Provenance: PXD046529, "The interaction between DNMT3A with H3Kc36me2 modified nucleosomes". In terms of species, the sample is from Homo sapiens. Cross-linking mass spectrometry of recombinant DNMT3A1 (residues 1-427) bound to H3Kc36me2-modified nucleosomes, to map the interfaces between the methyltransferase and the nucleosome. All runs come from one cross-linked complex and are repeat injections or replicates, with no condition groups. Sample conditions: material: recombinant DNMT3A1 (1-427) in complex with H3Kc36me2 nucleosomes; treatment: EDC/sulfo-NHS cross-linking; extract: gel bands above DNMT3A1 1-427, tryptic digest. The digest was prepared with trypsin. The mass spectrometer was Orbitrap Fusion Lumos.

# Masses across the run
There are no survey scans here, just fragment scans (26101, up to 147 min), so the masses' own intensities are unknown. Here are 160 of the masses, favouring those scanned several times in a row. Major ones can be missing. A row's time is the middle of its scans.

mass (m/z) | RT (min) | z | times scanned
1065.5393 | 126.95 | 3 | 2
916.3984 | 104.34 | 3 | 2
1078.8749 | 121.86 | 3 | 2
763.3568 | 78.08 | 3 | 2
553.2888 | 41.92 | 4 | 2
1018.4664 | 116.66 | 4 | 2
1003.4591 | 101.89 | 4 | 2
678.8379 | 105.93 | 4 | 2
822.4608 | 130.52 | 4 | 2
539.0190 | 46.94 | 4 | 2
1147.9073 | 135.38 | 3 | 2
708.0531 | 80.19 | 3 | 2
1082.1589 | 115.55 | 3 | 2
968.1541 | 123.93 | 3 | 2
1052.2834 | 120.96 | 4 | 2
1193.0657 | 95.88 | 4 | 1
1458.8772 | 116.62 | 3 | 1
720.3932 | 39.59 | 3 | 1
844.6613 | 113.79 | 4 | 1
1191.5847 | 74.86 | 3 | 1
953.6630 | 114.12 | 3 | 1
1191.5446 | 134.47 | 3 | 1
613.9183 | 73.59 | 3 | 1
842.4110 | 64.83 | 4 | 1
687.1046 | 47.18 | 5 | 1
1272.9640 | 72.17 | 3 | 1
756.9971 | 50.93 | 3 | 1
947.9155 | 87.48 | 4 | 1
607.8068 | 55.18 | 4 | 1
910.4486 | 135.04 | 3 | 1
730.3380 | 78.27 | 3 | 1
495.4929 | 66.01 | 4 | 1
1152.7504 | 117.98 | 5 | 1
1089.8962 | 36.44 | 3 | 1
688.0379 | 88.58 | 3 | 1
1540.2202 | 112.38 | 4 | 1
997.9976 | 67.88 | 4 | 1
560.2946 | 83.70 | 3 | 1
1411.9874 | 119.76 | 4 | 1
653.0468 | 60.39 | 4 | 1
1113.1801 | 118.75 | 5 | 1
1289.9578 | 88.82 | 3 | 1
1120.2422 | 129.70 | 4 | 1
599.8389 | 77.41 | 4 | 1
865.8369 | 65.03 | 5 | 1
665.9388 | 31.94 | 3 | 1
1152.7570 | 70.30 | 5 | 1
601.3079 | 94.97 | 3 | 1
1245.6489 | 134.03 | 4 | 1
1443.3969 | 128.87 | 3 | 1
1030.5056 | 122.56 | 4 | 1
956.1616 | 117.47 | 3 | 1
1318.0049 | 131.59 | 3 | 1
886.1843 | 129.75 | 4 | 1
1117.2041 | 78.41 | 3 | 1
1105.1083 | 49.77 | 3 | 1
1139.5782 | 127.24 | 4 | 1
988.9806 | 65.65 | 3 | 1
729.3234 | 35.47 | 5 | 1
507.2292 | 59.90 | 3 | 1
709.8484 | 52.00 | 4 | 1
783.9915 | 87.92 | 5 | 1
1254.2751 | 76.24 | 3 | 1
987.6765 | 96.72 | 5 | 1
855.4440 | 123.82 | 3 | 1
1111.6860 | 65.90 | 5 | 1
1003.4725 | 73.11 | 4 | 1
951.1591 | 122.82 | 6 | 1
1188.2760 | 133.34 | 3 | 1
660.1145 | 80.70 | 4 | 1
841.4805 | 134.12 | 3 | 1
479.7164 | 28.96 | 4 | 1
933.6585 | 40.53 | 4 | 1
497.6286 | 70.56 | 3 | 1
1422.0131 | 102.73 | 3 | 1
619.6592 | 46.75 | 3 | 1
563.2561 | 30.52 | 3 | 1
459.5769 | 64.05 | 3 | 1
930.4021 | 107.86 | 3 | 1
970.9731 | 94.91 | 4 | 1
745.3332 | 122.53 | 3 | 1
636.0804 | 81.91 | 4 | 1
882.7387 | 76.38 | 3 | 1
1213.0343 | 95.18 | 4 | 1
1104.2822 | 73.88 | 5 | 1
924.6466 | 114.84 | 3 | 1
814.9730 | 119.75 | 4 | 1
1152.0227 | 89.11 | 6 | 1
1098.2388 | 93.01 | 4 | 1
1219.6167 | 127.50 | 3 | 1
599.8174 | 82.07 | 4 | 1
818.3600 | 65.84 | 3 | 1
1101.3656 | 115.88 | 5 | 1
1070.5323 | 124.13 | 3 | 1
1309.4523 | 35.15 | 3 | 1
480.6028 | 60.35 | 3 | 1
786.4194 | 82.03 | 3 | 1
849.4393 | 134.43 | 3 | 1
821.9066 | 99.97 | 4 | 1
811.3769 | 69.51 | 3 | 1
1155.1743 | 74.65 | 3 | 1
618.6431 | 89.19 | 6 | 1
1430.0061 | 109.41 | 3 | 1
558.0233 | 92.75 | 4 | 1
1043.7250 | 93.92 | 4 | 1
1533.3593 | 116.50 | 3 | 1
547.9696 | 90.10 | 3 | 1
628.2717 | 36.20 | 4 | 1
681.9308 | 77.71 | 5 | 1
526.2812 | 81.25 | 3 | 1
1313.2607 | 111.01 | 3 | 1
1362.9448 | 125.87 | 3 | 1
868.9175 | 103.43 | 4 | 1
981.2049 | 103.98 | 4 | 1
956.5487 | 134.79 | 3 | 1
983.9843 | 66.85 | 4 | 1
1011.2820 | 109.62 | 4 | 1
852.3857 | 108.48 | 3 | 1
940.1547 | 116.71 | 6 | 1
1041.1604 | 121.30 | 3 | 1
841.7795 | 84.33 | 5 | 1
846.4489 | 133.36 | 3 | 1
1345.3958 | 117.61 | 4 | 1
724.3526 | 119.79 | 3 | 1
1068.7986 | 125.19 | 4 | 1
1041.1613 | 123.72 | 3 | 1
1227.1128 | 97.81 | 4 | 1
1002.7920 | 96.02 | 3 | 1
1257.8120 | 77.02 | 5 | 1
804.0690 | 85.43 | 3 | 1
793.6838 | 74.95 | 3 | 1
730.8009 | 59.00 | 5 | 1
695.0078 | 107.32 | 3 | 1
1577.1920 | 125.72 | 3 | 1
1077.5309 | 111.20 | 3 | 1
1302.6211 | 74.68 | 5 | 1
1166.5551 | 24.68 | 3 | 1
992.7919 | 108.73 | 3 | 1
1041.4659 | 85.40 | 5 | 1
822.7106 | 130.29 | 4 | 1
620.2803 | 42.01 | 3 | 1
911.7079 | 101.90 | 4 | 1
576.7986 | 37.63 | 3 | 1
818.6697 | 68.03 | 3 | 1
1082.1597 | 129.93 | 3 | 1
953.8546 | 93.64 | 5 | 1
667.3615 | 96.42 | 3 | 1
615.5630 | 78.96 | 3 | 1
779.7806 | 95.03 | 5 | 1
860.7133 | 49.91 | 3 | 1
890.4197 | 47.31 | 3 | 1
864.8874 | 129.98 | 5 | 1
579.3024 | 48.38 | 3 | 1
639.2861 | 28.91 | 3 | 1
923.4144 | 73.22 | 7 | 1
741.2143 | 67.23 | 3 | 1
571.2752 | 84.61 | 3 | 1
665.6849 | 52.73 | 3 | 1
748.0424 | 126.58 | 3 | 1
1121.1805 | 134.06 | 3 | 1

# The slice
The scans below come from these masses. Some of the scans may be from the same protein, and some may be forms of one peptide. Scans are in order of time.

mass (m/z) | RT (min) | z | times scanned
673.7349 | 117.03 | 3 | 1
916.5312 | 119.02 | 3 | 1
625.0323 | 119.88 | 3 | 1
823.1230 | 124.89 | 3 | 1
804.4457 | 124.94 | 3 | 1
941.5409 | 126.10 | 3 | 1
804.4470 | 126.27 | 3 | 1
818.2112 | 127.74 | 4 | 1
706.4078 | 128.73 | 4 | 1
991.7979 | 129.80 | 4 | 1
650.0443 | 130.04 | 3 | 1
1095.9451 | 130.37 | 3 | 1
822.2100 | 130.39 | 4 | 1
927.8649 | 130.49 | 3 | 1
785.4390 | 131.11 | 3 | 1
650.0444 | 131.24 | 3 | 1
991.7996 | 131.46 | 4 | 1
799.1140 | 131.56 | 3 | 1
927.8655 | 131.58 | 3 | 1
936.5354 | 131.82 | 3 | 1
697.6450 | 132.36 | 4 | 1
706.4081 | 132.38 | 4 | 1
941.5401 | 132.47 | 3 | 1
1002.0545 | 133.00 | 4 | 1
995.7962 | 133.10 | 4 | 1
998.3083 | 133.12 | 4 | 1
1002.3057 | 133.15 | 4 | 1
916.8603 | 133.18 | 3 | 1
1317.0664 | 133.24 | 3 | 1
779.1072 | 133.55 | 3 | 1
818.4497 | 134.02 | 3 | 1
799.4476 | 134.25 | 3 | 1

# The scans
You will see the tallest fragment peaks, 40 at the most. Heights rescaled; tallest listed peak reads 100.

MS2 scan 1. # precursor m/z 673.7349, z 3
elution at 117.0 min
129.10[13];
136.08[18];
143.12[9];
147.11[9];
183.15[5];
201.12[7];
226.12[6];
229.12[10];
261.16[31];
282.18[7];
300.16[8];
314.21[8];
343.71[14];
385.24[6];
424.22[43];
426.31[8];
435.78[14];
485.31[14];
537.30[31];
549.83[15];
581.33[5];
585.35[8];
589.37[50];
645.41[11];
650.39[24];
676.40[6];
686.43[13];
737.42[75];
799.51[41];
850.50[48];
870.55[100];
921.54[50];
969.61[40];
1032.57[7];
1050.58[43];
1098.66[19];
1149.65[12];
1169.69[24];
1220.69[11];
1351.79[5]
Call: KLIAYPIAVEALSLIYNK (confidence 99%)
From: Maltose/maltodextrin-binding periplasmic protein (malE, P0AEX9, Escherichia coli)
Identified fragments: y1-18 (129.10) | imm(Y) (136.08) | y1 (147.11) | int LS (201.12) | int VE (229.12) | y2 (261.16) | int PIA (282.18) | int AVE (300.16) | int LSL (314.21) | b6^2 (343.71) | int ALSL (385.24) | y3 (424.22) | b4 (426.31) | b8^2 (435.78) | b9^2 (485.31) | y4 (537.30) | b10^2 (549.83) | int PIAVEA (581.33) | b11^2 (585.35) | b5 (589.37) | y5 (650.39) | b13-18^2 (676.40) | b6 (686.43) | y6 (737.42) | b7 (799.51) | y7 (850.50) | b8 (870.55) | y8 (921.54) | b9 (969.61) | y9-18 (1032.57) | y9 (1050.58) | b10 (1098.66) | y10 (1149.65) | b11 (1169.69) | y11 (1220.69) | b13-18 (1351.79)

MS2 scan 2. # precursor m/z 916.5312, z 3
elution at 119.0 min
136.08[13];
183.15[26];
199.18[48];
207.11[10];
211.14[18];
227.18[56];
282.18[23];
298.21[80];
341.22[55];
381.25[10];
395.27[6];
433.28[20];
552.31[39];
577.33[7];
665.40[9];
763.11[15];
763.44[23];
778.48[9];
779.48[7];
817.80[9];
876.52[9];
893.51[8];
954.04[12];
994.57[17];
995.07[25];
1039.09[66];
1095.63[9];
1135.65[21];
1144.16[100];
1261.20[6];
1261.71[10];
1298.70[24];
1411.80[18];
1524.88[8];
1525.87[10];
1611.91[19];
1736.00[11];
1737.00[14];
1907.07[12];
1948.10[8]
Call: LIAYPIAVE[-18.0106]ALSLIYNKDLLPNPPK (confidence 85%) / something unlisted (confidence 15%)
From: Maltose/maltodextrin-binding periplasmic protein (malE, P0AEX9, Escherichia coli)
Identified fragments: imm(Y) (136.08) | int PI-28 (183.15) | a2 (199.18) | int PI (211.14) | b2 (227.18) | int PIA (282.18) | b3 (298.21) | y3 (341.22) | int PIAV (381.25) | y5 (552.31) | y6 (665.40) | y7 (778.48) | y8 (893.51) | y17^2 (954.04) | y18-18^2 (994.57) | y18-18^2 M+1 (995.07) | y19^2 (1039.09) | y20^2 (1095.63) | y10 (1135.65) | y21^2 (1144.16) | y11 (1298.70) | y12 (1411.80) | y13 (1524.88) | y14 (1611.91) | y17 (1907.07)

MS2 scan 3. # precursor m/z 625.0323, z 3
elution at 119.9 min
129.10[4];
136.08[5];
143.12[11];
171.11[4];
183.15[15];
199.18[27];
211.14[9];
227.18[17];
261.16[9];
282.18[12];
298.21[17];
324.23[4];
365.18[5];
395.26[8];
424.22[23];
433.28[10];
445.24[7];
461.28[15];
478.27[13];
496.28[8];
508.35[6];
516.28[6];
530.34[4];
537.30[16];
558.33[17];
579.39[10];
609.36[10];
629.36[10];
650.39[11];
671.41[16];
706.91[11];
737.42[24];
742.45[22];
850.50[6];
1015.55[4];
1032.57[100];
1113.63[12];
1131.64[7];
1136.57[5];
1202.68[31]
Against scan 2, the neutral mass is about 874.50 Da lighter. The peaks in common include scan 2's b2 and b3. Moved by the same mass: scan 2's y10 to 261.16 (y2 here), y11 to 424.22 (y3 here), y12 to 537.30 (y4 here), y13 to 650.39 (y5 here), y14 to 737.42 (y6 here).
Call: LIAYPIAVE[-18.0106]ALSLIYNK (confidence 90%)
From: Maltose/maltodextrin-binding periplasmic protein (malE, P0AEX9, Escherichia coli)
Identified fragments: y1-18 (129.10) | imm(Y) (136.08) | int AV-28 (143.12) | int AV (171.11) | int PI-28 (183.15) | a2 (199.18) | int PI (211.14) | b2 (227.18) | y2 (261.16) | int PIA (282.18) | b3 (298.21) | y3 (424.22) | a4 (433.28) | int IAYP (445.24) | b4 (461.28) | a5 (530.34) | y4 (537.30) | b5 (558.33) | y5 (650.39) | b6 (671.41) | y13^2 (706.91) | y6 (737.42) | b7 (742.45) | y7 (850.50) | y9-17 (1015.55) | y9 (1032.57) | y10-18 (1113.63) | y10 (1131.64) | y11 (1202.68)

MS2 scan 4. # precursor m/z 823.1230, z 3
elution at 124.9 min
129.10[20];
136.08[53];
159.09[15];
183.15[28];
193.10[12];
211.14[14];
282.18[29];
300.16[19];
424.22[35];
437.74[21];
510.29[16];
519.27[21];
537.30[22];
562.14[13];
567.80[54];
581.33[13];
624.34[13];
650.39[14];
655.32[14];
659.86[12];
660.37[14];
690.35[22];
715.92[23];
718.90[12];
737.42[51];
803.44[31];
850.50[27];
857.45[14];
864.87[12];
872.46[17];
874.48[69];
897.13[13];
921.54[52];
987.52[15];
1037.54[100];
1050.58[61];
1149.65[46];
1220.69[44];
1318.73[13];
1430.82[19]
Call: no reliable match

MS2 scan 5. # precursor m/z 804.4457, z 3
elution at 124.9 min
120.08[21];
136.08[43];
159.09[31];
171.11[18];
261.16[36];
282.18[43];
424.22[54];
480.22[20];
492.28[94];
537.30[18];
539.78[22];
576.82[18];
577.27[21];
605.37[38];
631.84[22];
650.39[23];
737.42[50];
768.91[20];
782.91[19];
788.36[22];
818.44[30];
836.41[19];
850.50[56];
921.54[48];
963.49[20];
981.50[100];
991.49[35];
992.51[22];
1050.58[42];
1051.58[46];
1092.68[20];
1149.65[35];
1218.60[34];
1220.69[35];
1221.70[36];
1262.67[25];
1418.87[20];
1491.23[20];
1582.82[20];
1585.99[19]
Compared with scan 1, the neutral mass is about 392.13 Da heavier. Recurring here: scan 1's y4, y5, y6, y7, y8, y9, y10 and y11. Shifted by that mass, divided by the ion's charge: that scan's b4 to 818.44 (b7 here), b5 to 981.50 (b8 here), b6^2 to 539.78 (b9^2 here), b8 to 1262.67 (b11 here), b8^2 to 631.84 (b11^2 here).
Call: YNGK[+58.0055]LIAYPIAVEALSLIYNK (confidence 65%) / something unlisted (confidence 35%)
From: Maltose/maltodextrin-binding periplasmic protein (malE, P0AEX9, Escherichia coli), if the peptide is right
Identified fragments: imm(Y) (136.08) | int AV (171.11) | y2 (261.16) | int PIA (282.18) | y3 (424.22) | y4 (537.30) | b9^2 (539.78) | b11^2 (631.84) | y5 (650.39) | y6 (737.42) | b7 (818.44) | y7 (850.50) | y8 (921.54) | b8-18 (963.49) | b8 (981.50) | y9 (1050.58) | y9 M+1 (1051.58) | y10 (1149.65) | y11 (1220.69) | y11 M+1 (1221.70) | b11 (1262.67)

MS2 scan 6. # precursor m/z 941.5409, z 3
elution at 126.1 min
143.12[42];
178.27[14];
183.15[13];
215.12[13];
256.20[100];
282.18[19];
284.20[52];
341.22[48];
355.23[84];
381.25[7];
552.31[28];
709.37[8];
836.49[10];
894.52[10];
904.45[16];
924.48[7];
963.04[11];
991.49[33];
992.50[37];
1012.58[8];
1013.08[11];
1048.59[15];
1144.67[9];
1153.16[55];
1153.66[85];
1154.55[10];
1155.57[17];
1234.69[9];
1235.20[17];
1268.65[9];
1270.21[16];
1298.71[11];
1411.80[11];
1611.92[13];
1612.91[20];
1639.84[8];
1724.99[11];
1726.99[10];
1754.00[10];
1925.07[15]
Call: [+57.0215]-LIAYPIAVEALSLIYNKDLLPNPPK (confidence 30%) / something unlisted (confidence 70%)
From: Maltose/maltodextrin-binding periplasmic protein (malE, P0AEX9, Escherichia coli), if the peptide is right
Identified fragments: a1 (143.12) | a2 (256.20) | int PIA (282.18) | b2 (284.20) | y3 (341.22) | b3 (355.23) | int PIAV (381.25) | y5 (552.31) | y17^2 (963.04) | y18^2 (1012.58) | y18^2 M+1 (1013.08) | y21^2 (1153.16) | y21^2 M+1 (1153.66) | y22^2 (1234.69) | y22^2 M+1 (1235.20) | y23^2 (1270.21) | prec^2 (1411.80) | y14 (1611.92) | y14 M+1 (1612.91) | y15 (1724.99) | y17 (1925.07)

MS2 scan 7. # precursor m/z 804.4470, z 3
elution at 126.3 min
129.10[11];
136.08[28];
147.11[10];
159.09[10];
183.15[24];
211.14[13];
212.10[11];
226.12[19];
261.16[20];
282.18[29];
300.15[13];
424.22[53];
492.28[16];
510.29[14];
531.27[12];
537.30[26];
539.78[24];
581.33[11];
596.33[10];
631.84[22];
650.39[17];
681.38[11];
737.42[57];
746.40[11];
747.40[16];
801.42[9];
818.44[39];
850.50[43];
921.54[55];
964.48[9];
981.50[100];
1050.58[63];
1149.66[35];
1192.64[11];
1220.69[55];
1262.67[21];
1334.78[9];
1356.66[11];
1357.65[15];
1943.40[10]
Compared with scan 1, this peptide measures about 392.14 Da heavier. Shared peaks include that scan's y4, y5, y6, y7, y8, y9, y10 and y11. Moved by the same mass, divided by the ion's charge: that scan's b4 to 818.44 (b7 here), b5 to 981.50 (b8 here), b6^2 to 539.78 (b9^2 here), b8 to 1262.67 (b11 here), b8^2 to 631.84 (b11^2 here).
Call: YNGK[+58.0055]LIAYPIAVEALSLIYNK (confidence 65%) / something unlisted (confidence 35%)
From: Maltose/maltodextrin-binding periplasmic protein (malE, P0AEX9, Escherichia coli), if the peptide is right
Identified fragments: y1-18 (129.10) | imm(Y) (136.08) | y1 (147.11) | int PI-28 (183.15) | int PI (211.14) | y2 (261.16) | int PIA (282.18) | int AVE (300.15) | y3 (424.22) | int PIAVE (510.29) | b9-17^2 (531.27) | y4 (537.30) | b9^2 (539.78) | int PIAVEA (581.33) | b10^2 (596.33) | b11^2 (631.84) | y5 (650.39) | b12^2 (681.38) | y6 (737.42) | b6 (747.40) | b7-17 (801.42) | b7 (818.44) | y7 (850.50) | y8 (921.54) | b8-17 (964.48) | b8 (981.50) | y9 (1050.58) | y10 (1149.66) | y11 (1220.69) | b11 (1262.67)

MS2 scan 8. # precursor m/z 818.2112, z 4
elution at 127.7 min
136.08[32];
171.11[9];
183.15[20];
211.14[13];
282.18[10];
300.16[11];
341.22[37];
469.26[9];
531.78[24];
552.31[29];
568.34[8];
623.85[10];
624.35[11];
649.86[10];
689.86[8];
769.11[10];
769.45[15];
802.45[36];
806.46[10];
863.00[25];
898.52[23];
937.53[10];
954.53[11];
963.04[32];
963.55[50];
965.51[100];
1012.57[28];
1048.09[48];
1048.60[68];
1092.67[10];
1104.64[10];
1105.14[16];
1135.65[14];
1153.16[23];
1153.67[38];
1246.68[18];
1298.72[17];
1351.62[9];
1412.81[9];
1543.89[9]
Call: [+42.0106]-YNGKLIAYPIAVEALSLIYNKDLLPNPPK (confidence 20%) / YNGK[+42.0106]LIAYPIAVEALSLIYNKDLLPNPPK (confidence 5%) / something unlisted (confidence 75%)
From: Maltose/maltodextrin-binding periplasmic protein (malE, P0AEX9, Escherichia coli), if the peptide is right
Identified fragments for the first candidate: imm(Y) (136.08) | y3^2 (171.11) | int PI-28 (183.15) | int PI (211.14) | int PIA (282.18) | int AVE (300.16) | y3 (341.22) | b9^2 (531.78) | y5 (552.31) | b11^2 (623.85) | b11^2 M+1 (624.35) | y11^2 (649.86) | y21^3 (769.11) | y21^3 M+1 (769.45) | b7 (802.45) | y14^2 (806.46) | y15^2 (863.00) | y16^2 (898.52) | y17-17^2 (954.53) | y17^2 (963.04) | y17^2 M+1 (963.55) | b8 (965.51) | y18^2 (1012.57) | y19^2 (1048.09) | y19^2 M+1 (1048.60) | y20^2 (1104.64) | y20^2 M+1 (1105.14) | y10 (1135.65) | y21^2 (1153.16) | y21^2 M+1 (1153.67) | b11 (1246.68) | y11 (1298.72)

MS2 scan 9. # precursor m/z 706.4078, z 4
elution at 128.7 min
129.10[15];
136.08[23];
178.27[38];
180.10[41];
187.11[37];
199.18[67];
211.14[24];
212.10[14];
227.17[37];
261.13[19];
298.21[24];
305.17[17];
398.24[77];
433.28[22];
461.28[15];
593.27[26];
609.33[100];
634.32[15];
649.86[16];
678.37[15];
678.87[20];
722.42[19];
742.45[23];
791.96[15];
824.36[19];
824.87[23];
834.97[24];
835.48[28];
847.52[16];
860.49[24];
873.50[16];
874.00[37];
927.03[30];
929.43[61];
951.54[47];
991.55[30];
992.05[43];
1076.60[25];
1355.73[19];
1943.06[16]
Call: none found

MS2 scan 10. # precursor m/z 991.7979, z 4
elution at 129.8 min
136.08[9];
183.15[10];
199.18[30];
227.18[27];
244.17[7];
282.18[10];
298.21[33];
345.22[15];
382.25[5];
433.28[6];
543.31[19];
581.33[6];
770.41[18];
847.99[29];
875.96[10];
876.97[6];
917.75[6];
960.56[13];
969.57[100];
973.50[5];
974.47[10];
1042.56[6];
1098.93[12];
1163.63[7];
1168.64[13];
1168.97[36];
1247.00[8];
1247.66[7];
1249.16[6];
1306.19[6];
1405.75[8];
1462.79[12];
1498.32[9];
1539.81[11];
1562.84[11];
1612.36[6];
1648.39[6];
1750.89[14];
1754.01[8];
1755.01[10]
Call: LIAYPIAVEALSLIYNKDLLPNPPKTW[+15.9949]EEIPALDK (confidence 25%) / LIAYPIAVEALSLIYNKDLLPNP[+15.9949]PKTWEEIPALDK (confidence 5%) / LIAYPIAVEALSLIYNKDLLPNPP[+15.9949]KTWEEIPALDK (confidence 5%) / something unlisted (confidence 65%)
From: Maltose/maltodextrin-binding periplasmic protein (malE, P0AEX9, Escherichia coli), if the peptide is right
Identified fragments for the first candidate: imm(Y) (136.08) | a2 (199.18) | b2 (227.18) | int PIA (282.18) | b3 (298.21) | y5 (543.31) | int PIAVEA (581.33) | y13^2 (770.41) | y15^2 (875.96) | y31^3 (1168.64) | y31^3 M+1 (1168.97) | y21^2 (1249.16) | y24^2 (1405.75) | y13 (1539.81) | y15 (1750.89)

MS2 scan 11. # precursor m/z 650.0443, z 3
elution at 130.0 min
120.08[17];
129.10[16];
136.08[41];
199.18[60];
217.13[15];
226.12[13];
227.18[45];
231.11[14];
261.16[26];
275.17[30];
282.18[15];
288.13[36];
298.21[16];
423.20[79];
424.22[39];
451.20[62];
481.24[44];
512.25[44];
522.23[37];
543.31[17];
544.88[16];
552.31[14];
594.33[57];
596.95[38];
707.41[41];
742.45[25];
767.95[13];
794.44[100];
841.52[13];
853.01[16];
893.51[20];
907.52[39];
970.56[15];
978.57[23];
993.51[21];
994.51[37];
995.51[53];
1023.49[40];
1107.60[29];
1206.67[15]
Call: unidentified

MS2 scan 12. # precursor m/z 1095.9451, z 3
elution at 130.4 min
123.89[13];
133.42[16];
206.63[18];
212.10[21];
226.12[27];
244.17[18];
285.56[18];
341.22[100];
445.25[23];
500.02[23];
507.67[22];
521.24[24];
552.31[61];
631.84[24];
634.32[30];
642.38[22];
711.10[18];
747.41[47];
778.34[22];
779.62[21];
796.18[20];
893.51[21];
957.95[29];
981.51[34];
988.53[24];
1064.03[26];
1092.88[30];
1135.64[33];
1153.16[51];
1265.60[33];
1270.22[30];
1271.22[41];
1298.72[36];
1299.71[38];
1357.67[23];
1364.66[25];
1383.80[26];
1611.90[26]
Call: YNGK[+58.0055]LIAYPIAVEALSLIYNKDLLPNPPK (confidence 35%) / something unlisted (confidence 65%)
From: Maltose/maltodextrin-binding periplasmic protein (malE, P0AEX9, Escherichia coli), if the peptide is right
Identified fragments: int PN (212.10) | y2 (244.17) | y3 (341.22) | int IAYP (445.25) | b4 (521.24) | y5 (552.31) | b11^2 (631.84) | b5 (634.32) | b6 (747.41) | y8 (893.51) | b8 (981.51) | y10 (1135.64) | y21^2 (1153.16) | y23^2 (1270.22) | y11 (1298.72) | y11 M+1 (1299.71) | y14 (1611.90)

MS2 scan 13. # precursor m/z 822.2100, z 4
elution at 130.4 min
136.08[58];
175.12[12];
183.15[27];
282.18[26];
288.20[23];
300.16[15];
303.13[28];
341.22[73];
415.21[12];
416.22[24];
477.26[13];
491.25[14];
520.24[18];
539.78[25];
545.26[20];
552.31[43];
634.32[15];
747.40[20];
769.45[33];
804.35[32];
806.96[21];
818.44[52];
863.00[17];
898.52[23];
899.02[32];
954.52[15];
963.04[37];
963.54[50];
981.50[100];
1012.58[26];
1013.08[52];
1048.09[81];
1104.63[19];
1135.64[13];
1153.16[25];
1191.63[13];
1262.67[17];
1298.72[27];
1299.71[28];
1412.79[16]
Compared with scan 2, this peptide measures about 538.24 Da heavier. Shared peaks include that scan's y3, y5, y10 and y11.
Call: YNGK[+58.0055]LIAYPIAVEALSLIYNKDLLPNPPK (confidence 65%) / something unlisted (confidence 35%)
From: Maltose/maltodextrin-binding periplasmic protein (malE, P0AEX9, Escherichia coli), if the peptide is right
Identified fragments: imm(Y) (136.08) | int PIA (282.18) | int AVE (300.16) | y3 (341.22) | b8^2 (491.25) | b9^2 (539.78) | y5 (552.31) | b5 (634.32) | b6 (747.40) | b7 (818.44) | y15^2 (863.00) | y16^2 (898.52) | y16^2 M+1 (899.02) | y17^2 (963.04) | y17^2 M+1 (963.54) | b8 (981.50) | y18^2 (1012.58) | y18^2 M+1 (1013.08) | y19^2 (1048.09) | y20^2 (1104.63) | y10 (1135.64) | y21^2 (1153.16) | b10 (1191.63) | b11 (1262.67) | y11 (1298.72)

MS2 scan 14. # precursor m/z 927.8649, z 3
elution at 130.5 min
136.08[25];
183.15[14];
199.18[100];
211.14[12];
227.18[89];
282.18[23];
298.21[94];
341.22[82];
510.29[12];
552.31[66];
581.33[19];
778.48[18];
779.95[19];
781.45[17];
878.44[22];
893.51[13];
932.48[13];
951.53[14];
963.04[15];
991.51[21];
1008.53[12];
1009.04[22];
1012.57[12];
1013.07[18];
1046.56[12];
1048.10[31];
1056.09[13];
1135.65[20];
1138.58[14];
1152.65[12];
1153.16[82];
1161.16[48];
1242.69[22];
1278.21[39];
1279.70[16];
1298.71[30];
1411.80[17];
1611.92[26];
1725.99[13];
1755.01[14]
Relative to scan 2, this peptide measures about 34.00 Da heavier. The peaks in common include that scan's y3, y5, y7, y8, y10, y11, y12 and y14. Shifted by that mass, divided by the ion's charge: that scan's y21^2 to 1161.16.
Call: LIAYP[+15.9949]IAVEALSLIYNKDLLPNPPK (confidence 70%) / something unlisted (confidence 30%)
From: Maltose/maltodextrin-binding periplasmic protein (malE, P0AEX9, Escherichia coli), if the peptide is right
Identified fragments: imm(Y) (136.08) | int LP-28 (183.15) | a2 (199.18) | int LP (211.14) | b2 (227.18) | b3 (298.21) | y3 (341.22) | y5 (552.31) | y7 (778.48) | y8 (893.51) | y17^2 (963.04) | y18^2 (1012.57) | y18^2 M+1 (1013.07) | y19^2 (1048.10) | y10 (1135.65) | y21^2 (1161.16) | y22^2 (1242.69) | y23^2 (1278.21) | y11 (1298.71) | y12 (1411.80) | y14 (1611.92)

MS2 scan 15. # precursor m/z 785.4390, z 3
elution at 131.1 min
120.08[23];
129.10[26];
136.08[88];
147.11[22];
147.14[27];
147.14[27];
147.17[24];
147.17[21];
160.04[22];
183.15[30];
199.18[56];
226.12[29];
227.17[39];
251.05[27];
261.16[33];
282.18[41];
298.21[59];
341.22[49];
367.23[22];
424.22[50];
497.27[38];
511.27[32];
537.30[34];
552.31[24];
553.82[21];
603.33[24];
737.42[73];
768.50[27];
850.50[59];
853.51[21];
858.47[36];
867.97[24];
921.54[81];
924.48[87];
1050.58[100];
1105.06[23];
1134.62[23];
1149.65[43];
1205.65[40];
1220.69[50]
Relative to scan 1, this peptide measures about 335.11 Da heavier. Shared peaks include scan 1's y3, y4, y6, y7, y8, y9, y10 and y11. Moved by the same mass, divided by the ion's charge: scan 1's b5 to 924.48 (b8 here), b6^2 to 511.27 (b9^2 here), b7 to 1134.62 (b10 here), b8 to 1205.65 (b11 here), b8^2 to 603.33 (b11^2 here).
Call: YN[+0.9840]GKLIAYPIAVEALSLIYNK (confidence 95%)
From: Maltose/maltodextrin-binding periplasmic protein (malE, P0AEX9, Escherichia coli)
Identified fragments: y1-18 (129.10) | imm(Y) (136.08) | y1 (147.11) | int LI-28 (199.18) | int LI (227.17) | y2 (261.16) | int PIA (282.18) | int LIA (298.21) | y3 (424.22) | b9^2 (511.27) | y4 (537.30) | b11^2 (603.33) | y6 (737.42) | y7 (850.50) | y8 (921.54) | b8 (924.48) | y9 (1050.58) | b10 (1134.62) | y10 (1149.65) | b11 (1205.65) | y11 (1220.69)

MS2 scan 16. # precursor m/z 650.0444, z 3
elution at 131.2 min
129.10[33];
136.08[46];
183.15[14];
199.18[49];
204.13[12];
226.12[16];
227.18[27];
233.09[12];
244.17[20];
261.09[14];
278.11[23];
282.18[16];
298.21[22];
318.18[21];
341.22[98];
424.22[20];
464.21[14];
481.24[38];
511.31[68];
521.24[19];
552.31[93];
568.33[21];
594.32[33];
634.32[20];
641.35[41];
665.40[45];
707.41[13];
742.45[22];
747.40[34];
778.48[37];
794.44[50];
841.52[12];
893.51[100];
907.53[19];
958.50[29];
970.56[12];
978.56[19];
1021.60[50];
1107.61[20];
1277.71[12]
Call: unknown

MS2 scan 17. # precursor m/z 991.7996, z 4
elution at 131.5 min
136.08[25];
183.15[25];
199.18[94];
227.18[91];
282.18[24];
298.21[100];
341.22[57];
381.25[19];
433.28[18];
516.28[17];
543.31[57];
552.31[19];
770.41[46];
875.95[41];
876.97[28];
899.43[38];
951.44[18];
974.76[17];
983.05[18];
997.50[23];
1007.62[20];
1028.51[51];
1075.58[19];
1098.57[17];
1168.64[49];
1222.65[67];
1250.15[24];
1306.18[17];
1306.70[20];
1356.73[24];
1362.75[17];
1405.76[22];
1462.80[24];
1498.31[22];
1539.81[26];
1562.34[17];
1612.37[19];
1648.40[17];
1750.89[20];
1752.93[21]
Call: LIAYPIAVEALSLIYNKDLLPNPPKTW[+15.9949]EEIPALDK (confidence 25%) / LIAYPIAVEALSLIYNKDLLPNP[+15.9949]PKTWEEIPALDK (confidence 5%) / LIAYPIAVEALSLIYNKDLLPNPP[+15.9949]KTWEEIPALDK (confidence 5%) / something unlisted (confidence 65%)
From: Maltose/maltodextrin-binding periplasmic protein (malE, P0AEX9, Escherichia coli), if the peptide is right
Identified fragments for the first candidate: imm(Y) (136.08) | a2 (199.18) | b2 (227.18) | int PIA (282.18) | b3 (298.21) | int PIAV (381.25) | y5 (543.31) | y13^2 (770.41) | y15^2 (875.95) | y31^3 (1168.64) | y24^2 (1405.76) | y13 (1539.81) | y27^2 (1562.34) | y15 (1750.89)

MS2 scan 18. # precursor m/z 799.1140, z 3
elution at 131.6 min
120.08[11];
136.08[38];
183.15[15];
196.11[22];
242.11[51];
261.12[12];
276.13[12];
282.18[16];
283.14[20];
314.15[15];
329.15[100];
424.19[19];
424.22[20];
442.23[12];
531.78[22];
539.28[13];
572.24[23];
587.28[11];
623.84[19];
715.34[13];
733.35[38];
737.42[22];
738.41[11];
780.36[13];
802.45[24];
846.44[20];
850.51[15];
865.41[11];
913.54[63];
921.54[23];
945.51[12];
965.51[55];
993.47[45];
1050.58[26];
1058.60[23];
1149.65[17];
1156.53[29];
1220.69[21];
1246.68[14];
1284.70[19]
Against scan 15, the neutral mass is about 41.03 Da heavier. The peaks in common include that scan's y3, y6, y7, y8, y9, y10 and y11. Moved by the same mass, divided by the ion's charge: scan 15's b8 to 965.51, b9^2 to 531.78, b11 to 1246.68, b11^2 to 623.84.
Call: [+42.0106]-YNGKLIAYPIAVEALSLIYNK (confidence 65%) / something unlisted (confidence 35%)
From: Maltose/maltodextrin-binding periplasmic protein (malE, P0AEX9, Escherichia coli), if the peptide is right
Identified fragments: imm(Y) (136.08) | int PIA (282.18) | y3 (424.22) | b9^2 (531.78) | b11^2 (623.84) | y6 (737.42) | b7 (802.45) | y7 (850.51) | y8 (921.54) | b8 (965.51) | y9 (1050.58) | y10 (1149.65) | y11 (1220.69) | b11 (1246.68)

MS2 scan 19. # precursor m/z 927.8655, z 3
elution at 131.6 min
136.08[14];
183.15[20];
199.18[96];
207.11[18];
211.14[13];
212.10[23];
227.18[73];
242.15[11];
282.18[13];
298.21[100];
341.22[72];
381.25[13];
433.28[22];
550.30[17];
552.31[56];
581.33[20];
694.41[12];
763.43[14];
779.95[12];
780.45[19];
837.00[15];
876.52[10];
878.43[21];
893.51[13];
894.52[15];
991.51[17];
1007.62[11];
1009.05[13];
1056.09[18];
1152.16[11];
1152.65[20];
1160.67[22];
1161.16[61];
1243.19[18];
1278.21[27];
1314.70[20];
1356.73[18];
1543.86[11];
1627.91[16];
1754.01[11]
Call: unknown

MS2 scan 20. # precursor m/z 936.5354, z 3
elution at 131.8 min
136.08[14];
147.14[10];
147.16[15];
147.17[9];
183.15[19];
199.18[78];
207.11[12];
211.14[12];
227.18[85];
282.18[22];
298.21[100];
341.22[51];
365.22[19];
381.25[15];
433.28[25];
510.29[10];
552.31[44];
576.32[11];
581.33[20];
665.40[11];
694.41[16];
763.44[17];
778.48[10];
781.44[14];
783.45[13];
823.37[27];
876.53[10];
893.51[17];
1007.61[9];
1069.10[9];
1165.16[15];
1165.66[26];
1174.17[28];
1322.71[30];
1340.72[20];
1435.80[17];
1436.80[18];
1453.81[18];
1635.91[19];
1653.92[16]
Call: not identified

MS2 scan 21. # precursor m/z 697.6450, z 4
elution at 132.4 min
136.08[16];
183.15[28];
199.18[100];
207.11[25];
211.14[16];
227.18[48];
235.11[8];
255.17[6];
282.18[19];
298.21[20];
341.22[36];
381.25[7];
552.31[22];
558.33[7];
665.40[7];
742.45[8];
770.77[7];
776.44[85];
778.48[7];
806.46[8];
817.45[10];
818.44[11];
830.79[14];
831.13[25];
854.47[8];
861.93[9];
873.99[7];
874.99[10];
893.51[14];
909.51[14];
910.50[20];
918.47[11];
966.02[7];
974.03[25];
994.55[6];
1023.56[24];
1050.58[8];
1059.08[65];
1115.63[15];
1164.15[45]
Call: no peptide assigned

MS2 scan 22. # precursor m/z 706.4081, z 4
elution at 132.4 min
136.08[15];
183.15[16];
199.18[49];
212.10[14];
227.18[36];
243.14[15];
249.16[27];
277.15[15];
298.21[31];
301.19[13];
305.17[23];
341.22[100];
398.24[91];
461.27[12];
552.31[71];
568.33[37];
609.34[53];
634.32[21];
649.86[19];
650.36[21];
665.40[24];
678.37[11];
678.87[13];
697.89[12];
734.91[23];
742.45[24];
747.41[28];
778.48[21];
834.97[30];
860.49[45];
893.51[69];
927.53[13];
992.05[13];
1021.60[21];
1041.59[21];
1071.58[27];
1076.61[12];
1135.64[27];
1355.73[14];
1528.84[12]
Call: unassigned

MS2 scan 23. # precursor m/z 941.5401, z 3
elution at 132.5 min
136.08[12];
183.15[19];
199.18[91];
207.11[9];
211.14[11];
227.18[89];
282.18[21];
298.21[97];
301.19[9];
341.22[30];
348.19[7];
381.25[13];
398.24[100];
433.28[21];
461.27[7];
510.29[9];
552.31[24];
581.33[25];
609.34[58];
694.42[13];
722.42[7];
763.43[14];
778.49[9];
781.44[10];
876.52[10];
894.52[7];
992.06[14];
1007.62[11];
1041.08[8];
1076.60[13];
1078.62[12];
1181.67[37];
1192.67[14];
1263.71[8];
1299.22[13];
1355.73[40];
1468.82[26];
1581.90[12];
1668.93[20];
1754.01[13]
Relative to scan 2, the neutral mass is about 75.03 Da heavier. Recurring here: that scan's b2 and b3. Moved by the same mass, divided by the ion's charge: that scan's y19^2 to 1076.60, y21^2 to 1181.67.
Call: LIAYPIAVEALSLIYNKDLLPNPPK[+57.0215] (confidence 65%) / something unlisted (confidence 35%)
From: Maltose/maltodextrin-binding periplasmic protein (malE, P0AEX9, Escherichia coli), if the peptide is right
Identified fragments: imm(Y) (136.08) | int PI-28 (183.15) | a2 (199.18) | int PI (211.14) | b2 (227.18) | int PIA (282.18) | b3 (298.21) | y2 (301.19) | int IAY (348.19) | int PIAV (381.25) | y3 (398.24) | a4 (433.28) | b4 (461.27) | int PIAVE (510.29) | int PIAVEA (581.33) | y5 (609.34) | y6 (722.42) | y18^2 (1041.08) | y19^2 (1076.60) | y9 (1078.62) | y21^2 (1181.67) | y10 (1192.67) | y11 (1355.73) | y12 (1468.82) | y13 (1581.90) | y14 (1668.93)

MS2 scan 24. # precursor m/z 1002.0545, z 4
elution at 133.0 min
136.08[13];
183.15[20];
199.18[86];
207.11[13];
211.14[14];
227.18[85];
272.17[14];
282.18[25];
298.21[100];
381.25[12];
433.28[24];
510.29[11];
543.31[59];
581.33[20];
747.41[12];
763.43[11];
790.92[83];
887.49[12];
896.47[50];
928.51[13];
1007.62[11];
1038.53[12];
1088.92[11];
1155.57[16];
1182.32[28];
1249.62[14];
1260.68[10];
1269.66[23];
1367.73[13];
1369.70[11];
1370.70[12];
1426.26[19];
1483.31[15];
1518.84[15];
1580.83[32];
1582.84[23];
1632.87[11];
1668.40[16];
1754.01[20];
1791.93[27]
Call: LIAYPIAVEALSLIYNKDLLPNPPK[+57.0215]TWEEIPALDK (confidence 20%) / LIAYPIAVEALSLIYNKDLLPNPPKTWE[+57.0215]EIPALDK (confidence 10%) / LIAYPIAVEALSLIYNKDLLPNPPKTWEE[+57.0215]IPALDK (confidence 10%) / something unlisted (confidence 60%)
From: Maltose/maltodextrin-binding periplasmic protein (malE, P0AEX9, Escherichia coli), if the peptide is right
Identified fragments for the first candidate: imm(Y) (136.08) | int PI-28 (183.15) | a2 (199.18) | int PI (211.14) | b2 (227.18) | int PIA (282.18) | b3 (298.21) | int PIAV (381.25) | int PIAVE (510.29) | y5 (543.31) | int PIAVEA (581.33) | y13^2 (790.92) | y15^2 (896.47) | y31^3 (1182.32) | y21^2 (1269.66) | y11-17 (1369.70) | y11-17 M+1 (1370.70) | y24^2 (1426.26) | y13 (1580.83) | y27^2 (1582.84) | y15 (1791.93)

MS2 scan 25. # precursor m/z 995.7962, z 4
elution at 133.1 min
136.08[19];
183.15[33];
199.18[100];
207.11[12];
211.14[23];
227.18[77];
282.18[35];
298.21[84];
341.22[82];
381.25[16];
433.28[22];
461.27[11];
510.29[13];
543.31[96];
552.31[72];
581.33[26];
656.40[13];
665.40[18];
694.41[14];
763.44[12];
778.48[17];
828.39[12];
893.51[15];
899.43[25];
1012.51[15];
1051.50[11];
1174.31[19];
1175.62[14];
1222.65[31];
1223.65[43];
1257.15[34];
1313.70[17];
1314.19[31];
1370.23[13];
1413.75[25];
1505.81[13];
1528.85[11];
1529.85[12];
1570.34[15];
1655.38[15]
Call: LIAYPIAVEALSLIYNKDLLPNPPKTW[+31.9898]EEIPALDK (confidence 30%) / something unlisted (confidence 70%)
From: Maltose/maltodextrin-binding periplasmic protein (malE, P0AEX9, Escherichia coli), if the peptide is right
Identified fragments: imm(Y) (136.08) | int PI-28 (183.15) | a2 (199.18) | int PI (211.14) | b2 (227.18) | int PIA (282.18) | b3 (298.21) | int PIAV (381.25) | a4 (433.28) | b4 (461.27) | int PIAVE (510.29) | y5 (543.31) | int PIAVEA (581.33) | y6 (656.40) | y20^2 (1175.62) | y21^2 (1257.15) | y22^2 (1313.70) | y22^2 M+1 (1314.19) | y23^2 (1370.23) | y24^2 (1413.75) | y26^2 (1505.81) | y27^2 (1570.34) | y29^2 (1655.38)

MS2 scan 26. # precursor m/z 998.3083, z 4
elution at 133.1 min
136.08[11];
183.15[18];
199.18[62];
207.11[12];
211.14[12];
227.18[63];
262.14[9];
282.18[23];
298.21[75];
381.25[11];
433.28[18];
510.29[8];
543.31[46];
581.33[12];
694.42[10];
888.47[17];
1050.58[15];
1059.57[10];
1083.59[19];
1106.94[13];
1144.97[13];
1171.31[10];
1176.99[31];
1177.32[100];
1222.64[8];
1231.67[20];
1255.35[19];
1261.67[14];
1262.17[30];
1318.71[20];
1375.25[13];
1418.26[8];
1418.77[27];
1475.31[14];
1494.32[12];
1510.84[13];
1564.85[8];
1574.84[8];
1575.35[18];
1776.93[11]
Call: LIAYPIAVEALSLIYNKDLLPNPPK[+42.0470]TWEEIPALDK (confidence 30%) / something unlisted (confidence 70%)
From: Maltose/maltodextrin-binding periplasmic protein (malE, P0AEX9, Escherichia coli), if the peptide is right
Identified fragments: imm(Y) (136.08) | int PI-28 (183.15) | a2 (199.18) | int PI (211.14) | b2 (227.18) | y2 (262.14) | int PIA (282.18) | b3 (298.21) | int PIAV (381.25) | int PIAVE (510.29) | y5 (543.31) | int PIAVEA (581.33) | y27^3 (1050.58) | y18^2 (1059.57) | y28^3 (1083.59) | y30^3 (1144.97) | y31^3 (1177.32) | y32^3 (1231.67) | y33^3 (1255.35) | y21^2 (1262.17) | y22^2 (1318.71) | y23^2 (1375.25) | y24^2 (1418.77) | y25^2 (1475.31) | y26^2 (1510.84) | y27^2 (1575.35) | y15 (1776.93)

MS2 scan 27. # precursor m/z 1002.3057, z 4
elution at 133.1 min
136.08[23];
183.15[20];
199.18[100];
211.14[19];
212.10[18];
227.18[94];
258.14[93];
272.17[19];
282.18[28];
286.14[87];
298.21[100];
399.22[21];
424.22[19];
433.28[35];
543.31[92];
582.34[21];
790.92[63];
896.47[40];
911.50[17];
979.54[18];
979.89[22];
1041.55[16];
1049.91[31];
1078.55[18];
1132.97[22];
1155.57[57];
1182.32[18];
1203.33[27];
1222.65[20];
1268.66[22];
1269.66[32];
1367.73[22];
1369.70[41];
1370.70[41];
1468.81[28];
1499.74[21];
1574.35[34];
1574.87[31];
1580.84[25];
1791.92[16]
Call: LIAYPIAVEALSLIYNKDLLPNPPK[+58.0055]TWEEIPALDK (confidence 15%) / LIAYPIAVEALSLIYNK[+58.0055]DLLPNPPKTWEEIPALDK (confidence 15%) / something unlisted (confidence 70%)
From: Maltose/maltodextrin-binding periplasmic protein (malE, P0AEX9, Escherichia coli), if the peptide is right
Identified fragments for the first candidate: imm(Y) (136.08) | a2 (199.18) | b2 (227.18) | int PIA (282.18) | b3 (298.21) | y5 (543.31) | y8-18 (896.47) | y11-18 (1369.70) | y11-17 (1370.70) | y27-18^2 (1574.35)

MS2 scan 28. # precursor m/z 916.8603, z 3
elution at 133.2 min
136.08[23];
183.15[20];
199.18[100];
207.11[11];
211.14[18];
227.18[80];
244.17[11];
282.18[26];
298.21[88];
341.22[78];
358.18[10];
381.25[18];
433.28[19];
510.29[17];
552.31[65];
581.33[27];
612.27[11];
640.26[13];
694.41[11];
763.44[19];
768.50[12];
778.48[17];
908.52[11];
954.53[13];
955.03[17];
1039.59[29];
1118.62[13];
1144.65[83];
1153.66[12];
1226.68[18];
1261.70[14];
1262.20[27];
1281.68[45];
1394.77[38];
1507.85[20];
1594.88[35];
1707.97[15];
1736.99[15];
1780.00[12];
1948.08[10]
Relative to scan 2, this peptide measures about 0.99 Da heavier. Shared peaks include scan 2's b2, b3, y3, y5 and y7. Moved by the same mass, divided by the ion's charge: that scan's y17^2 to 954.53, y19^2 to 1039.59, y21^2 to 1144.65.
Call: LIAYPIAVEALSLIYN[-17.0265]KDLLPNPPK (confidence 70%) / something unlisted (confidence 30%)
From: Maltose/maltodextrin-binding periplasmic protein (malE, P0AEX9, Escherichia coli), if the peptide is right
Identified fragments: imm(Y) (136.08) | int PI-28 (183.15) | a2 (199.18) | int PI (211.14) | b2 (227.18) | y2 (244.17) | int PIA (282.18) | b3 (298.21) | y3 (341.22) | int PIAV (381.25) | int PIAVE (510.29) | y5 (552.31) | int PIAVEA (581.33) | y7 (778.48) | y17^2 (954.53) | y17^2 M+1 (955.03) | y19^2 (1039.59) | y10 (1118.62) | y21^2 (1144.65) | y23^2 (1261.70) | y23^2 M+1 (1262.20) | y11 (1281.68) | y12 (1394.77) | y13 (1507.85) | y14 (1594.88) | y15 (1707.97)

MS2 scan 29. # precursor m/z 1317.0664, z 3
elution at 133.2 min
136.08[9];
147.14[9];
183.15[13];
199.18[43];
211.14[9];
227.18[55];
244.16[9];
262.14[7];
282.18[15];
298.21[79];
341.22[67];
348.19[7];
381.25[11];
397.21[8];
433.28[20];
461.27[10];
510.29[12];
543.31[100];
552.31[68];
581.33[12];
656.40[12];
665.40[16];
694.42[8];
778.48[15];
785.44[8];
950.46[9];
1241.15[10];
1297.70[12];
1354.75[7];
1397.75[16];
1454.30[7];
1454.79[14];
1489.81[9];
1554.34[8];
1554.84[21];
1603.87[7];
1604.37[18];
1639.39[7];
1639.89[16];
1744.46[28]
Call: LIAYPIAVEALSLIYNKDLLPNPPKTWEEIPALDK as its M+1 isotope (confidence 90%)
From: Maltose/maltodextrin-binding periplasmic protein (malE, P0AEX9, Escherichia coli)
Identified fragments: imm(Y) (136.08) | int PI-28 (183.15) | a2 (199.18) | int PI (211.14) | b2 (227.18) | y2 (262.14) | int PIA (282.18) | b3 (298.21) | int IAY (348.19) | int PIAV (381.25) | int PALD (397.21) | a4 (433.28) | b4 (461.27) | int PIAVE (510.29) | y5 (543.31) | int PIAVEA (581.33) | y6 (656.40) | y7 (785.44) | y21^2 (1241.15) | y22^2 (1297.70) | y24^2 (1397.75) | y25^2 (1454.30) | y25^2 M+1 (1454.79) | y26^2 (1489.81) | y27^2 (1554.34) | y27^2 M+1 (1554.84) | y28^2 (1603.87) | y28^2 M+1 (1604.37) | y29^2 (1639.39) | y29^2 M+1 (1639.89) | y31^2 (1744.46)

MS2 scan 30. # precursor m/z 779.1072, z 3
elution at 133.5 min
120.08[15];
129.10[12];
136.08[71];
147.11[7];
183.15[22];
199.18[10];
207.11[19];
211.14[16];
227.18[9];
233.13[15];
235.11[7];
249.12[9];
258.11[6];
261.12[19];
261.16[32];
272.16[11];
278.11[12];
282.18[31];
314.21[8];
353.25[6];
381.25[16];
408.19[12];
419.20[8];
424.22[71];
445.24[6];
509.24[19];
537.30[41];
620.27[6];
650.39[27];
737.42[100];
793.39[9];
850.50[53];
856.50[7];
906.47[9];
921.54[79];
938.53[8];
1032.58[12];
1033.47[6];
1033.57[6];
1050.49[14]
Call: YNGKLIAYPIAVE[-18.0106]ALSLIYNK (confidence 45%) / something unlisted (confidence 55%)
From: Maltose/maltodextrin-binding periplasmic protein (malE, P0AEX9, Escherichia coli), if the peptide is right
Identified fragments: y1-18 (129.10) | imm(Y) (136.08) | y1 (147.11) | int PI-28 (183.15) | int LI-28 (199.18) | int AY-28 (207.11) | int PI (211.14) | int LI (227.18) | int YP-28 (233.13) | int AY (235.11) | int YP (261.12) | y2 (261.16) | int ALS (272.16) | b2 (278.11) | int PIA (282.18) | int LSL (314.21) | int PIAV (381.25) | y3 (424.22) | int IAYP (445.24) | y4 (537.30) | y5 (650.39) | y6 (737.42) | y7 (850.50) | b8-17 (906.47) | y8 (921.54) | y9 (1032.58)

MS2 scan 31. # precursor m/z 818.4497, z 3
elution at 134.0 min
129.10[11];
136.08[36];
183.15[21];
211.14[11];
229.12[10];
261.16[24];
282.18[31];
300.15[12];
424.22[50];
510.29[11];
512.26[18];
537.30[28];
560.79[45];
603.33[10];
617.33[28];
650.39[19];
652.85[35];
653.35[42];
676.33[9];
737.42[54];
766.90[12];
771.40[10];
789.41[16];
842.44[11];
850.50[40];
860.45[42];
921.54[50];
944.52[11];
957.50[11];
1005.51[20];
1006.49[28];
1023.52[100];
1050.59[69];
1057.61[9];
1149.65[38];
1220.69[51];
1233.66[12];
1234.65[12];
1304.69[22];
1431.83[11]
Call: no confident match

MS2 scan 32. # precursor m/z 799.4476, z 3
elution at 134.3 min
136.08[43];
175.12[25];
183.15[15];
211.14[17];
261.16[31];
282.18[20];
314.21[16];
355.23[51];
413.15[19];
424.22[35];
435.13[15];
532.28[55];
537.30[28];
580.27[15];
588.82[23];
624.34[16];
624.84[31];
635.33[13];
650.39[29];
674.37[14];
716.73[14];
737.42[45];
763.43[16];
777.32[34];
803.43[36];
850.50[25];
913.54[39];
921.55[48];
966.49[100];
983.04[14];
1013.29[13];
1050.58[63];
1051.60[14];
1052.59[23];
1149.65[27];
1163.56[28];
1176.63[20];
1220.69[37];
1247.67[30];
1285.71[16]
Compared with scan 15, the neutral mass is about 42.03 Da heavier. The peaks in common include scan 15's y3, y4, y6, y7, y8, y9, y10 and y11. Moved by the same mass, divided by the ion's charge: that scan's b8 to 966.49, b9^2 to 532.28, b10 to 1176.63, b11 to 1247.67, b11^2 to 624.34.
Call: [+43.0058]-YNGKLIAYPIAVEALSLIYNK (confidence 50%) / something unlisted (confidence 50%)
From: Maltose/maltodextrin-binding periplasmic protein (malE, P0AEX9, Escherichia coli), if the peptide is right
Identified fragments: imm(Y) (136.08) | int PI-28 (183.15) | int PI (211.14) | y2 (261.16) | int PIA (282.18) | int LSL (314.21) | y3 (424.22) | b9^2 (532.28) | y4 (537.30) | b10^2 (588.82) | b11^2 (624.34) | y5 (650.39) | y6 (737.42) | b7 (803.43) | y7 (850.50) | y8 (921.55) | b8 (966.49) | y9 (1050.58) | y10 (1149.65) | b10 (1176.63) | y11 (1220.69) | b11 (1247.67)

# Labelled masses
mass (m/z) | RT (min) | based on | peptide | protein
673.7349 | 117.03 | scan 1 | KLIAYPIAVEALSLIYNK | malE
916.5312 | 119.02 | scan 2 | LIAYPIAVE[-18.0106]ALSLIYNKDLLPNPPK | malE
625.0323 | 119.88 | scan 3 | LIAYPIAVE[-18.0106]ALSLIYNK | malE
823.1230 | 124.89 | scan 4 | no label | -
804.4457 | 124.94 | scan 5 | YNGK[+58.0055]LIAYPIAVEALSLIYNK (uncertain) | malE, if the peptide is right
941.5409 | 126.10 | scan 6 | [+57.0215]-LIAYPIAVEALSLIYNKDLLPNPPK (only a guess) | malE, if the peptide is right
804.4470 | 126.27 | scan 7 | YNGK[+58.0055]LIAYPIAVEALSLIYNK (uncertain) | malE, if the peptide is right
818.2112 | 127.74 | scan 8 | [+42.0106]-YNGKLIAYPIAVEALSLIYNKDLLPNPPK (only a guess) | malE, if the peptide is right
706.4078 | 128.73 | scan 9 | no label | -
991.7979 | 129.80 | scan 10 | LIAYPIAVEALSLIYNKDLLPNPPKTW[+15.9949]EEIPALDK (only a guess) | malE, if the peptide is right
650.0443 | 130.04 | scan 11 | no label | -
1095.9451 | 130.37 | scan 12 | YNGK[+58.0055]LIAYPIAVEALSLIYNKDLLPNPPK (only a guess) | malE, if the peptide is right
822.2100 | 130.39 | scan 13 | YNGK[+58.0055]LIAYPIAVEALSLIYNKDLLPNPPK (uncertain) | malE, if the peptide is right
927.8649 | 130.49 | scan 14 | LIAYP[+15.9949]IAVEALSLIYNKDLLPNPPK (uncertain) | malE, if the peptide is right
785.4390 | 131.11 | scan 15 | YN[+0.9840]GKLIAYPIAVEALSLIYNK | malE
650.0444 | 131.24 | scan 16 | no label | -
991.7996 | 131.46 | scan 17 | LIAYPIAVEALSLIYNKDLLPNPPKTW[+15.9949]EEIPALDK (only a guess) | malE, if the peptide is right
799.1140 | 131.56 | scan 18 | [+42.0106]-YNGKLIAYPIAVEALSLIYNK (uncertain) | malE, if the peptide is right
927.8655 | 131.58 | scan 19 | no label | -
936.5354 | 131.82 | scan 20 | no label | -
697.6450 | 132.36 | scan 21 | no label | -
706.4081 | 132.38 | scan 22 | no label | -
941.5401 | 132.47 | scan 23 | LIAYPIAVEALSLIYNKDLLPNPPK[+57.0215] (uncertain) | malE, if the peptide is right
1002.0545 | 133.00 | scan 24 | LIAYPIAVEALSLIYNKDLLPNPPK[+57.0215]TWEEIPALDK (only a guess) | malE, if the peptide is right
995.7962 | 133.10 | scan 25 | LIAYPIAVEALSLIYNKDLLPNPPKTW[+31.9898]EEIPALDK (only a guess) | malE, if the peptide is right
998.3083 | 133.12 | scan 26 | LIAYPIAVEALSLIYNKDLLPNPPK[+42.0470]TWEEIPALDK (only a guess) | malE, if the peptide is right
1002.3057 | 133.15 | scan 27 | LIAYPIAVEALSLIYNKDLLPNPPK[+58.0055]TWEEIPALDK (only a guess) | malE, if the peptide is right
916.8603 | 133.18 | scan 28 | LIAYPIAVEALSLIYN[-17.0265]KDLLPNPPK (uncertain) | malE, if the peptide is right
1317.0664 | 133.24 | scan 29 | LIAYPIAVEALSLIYNKDLLPNPPKTWEEIPALDK as its M+1 isotope | malE
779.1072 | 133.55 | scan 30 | YNGKLIAYPIAVE[-18.0106]ALSLIYNK (only a guess) | malE, if the peptide is right
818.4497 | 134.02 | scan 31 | no label | -
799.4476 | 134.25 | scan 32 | [+43.0058]-YNGKLIAYPIAVEALSLIYNK (uncertain) | malE, if the peptide is right

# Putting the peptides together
- Scans 1, 2, 3, 15 and 29: 5 peptides of Maltose/maltodextrin-binding periplasmic protein (malE, P0AEX9, Escherichia coli). These scans cover residues 125-163 of its 396 residues. Scans 5, 6, 7, 8, 10, 12, 13, 14, 17, 18, 23, 24, 25, 26, 27, 28, 30 and 32 may belong here too.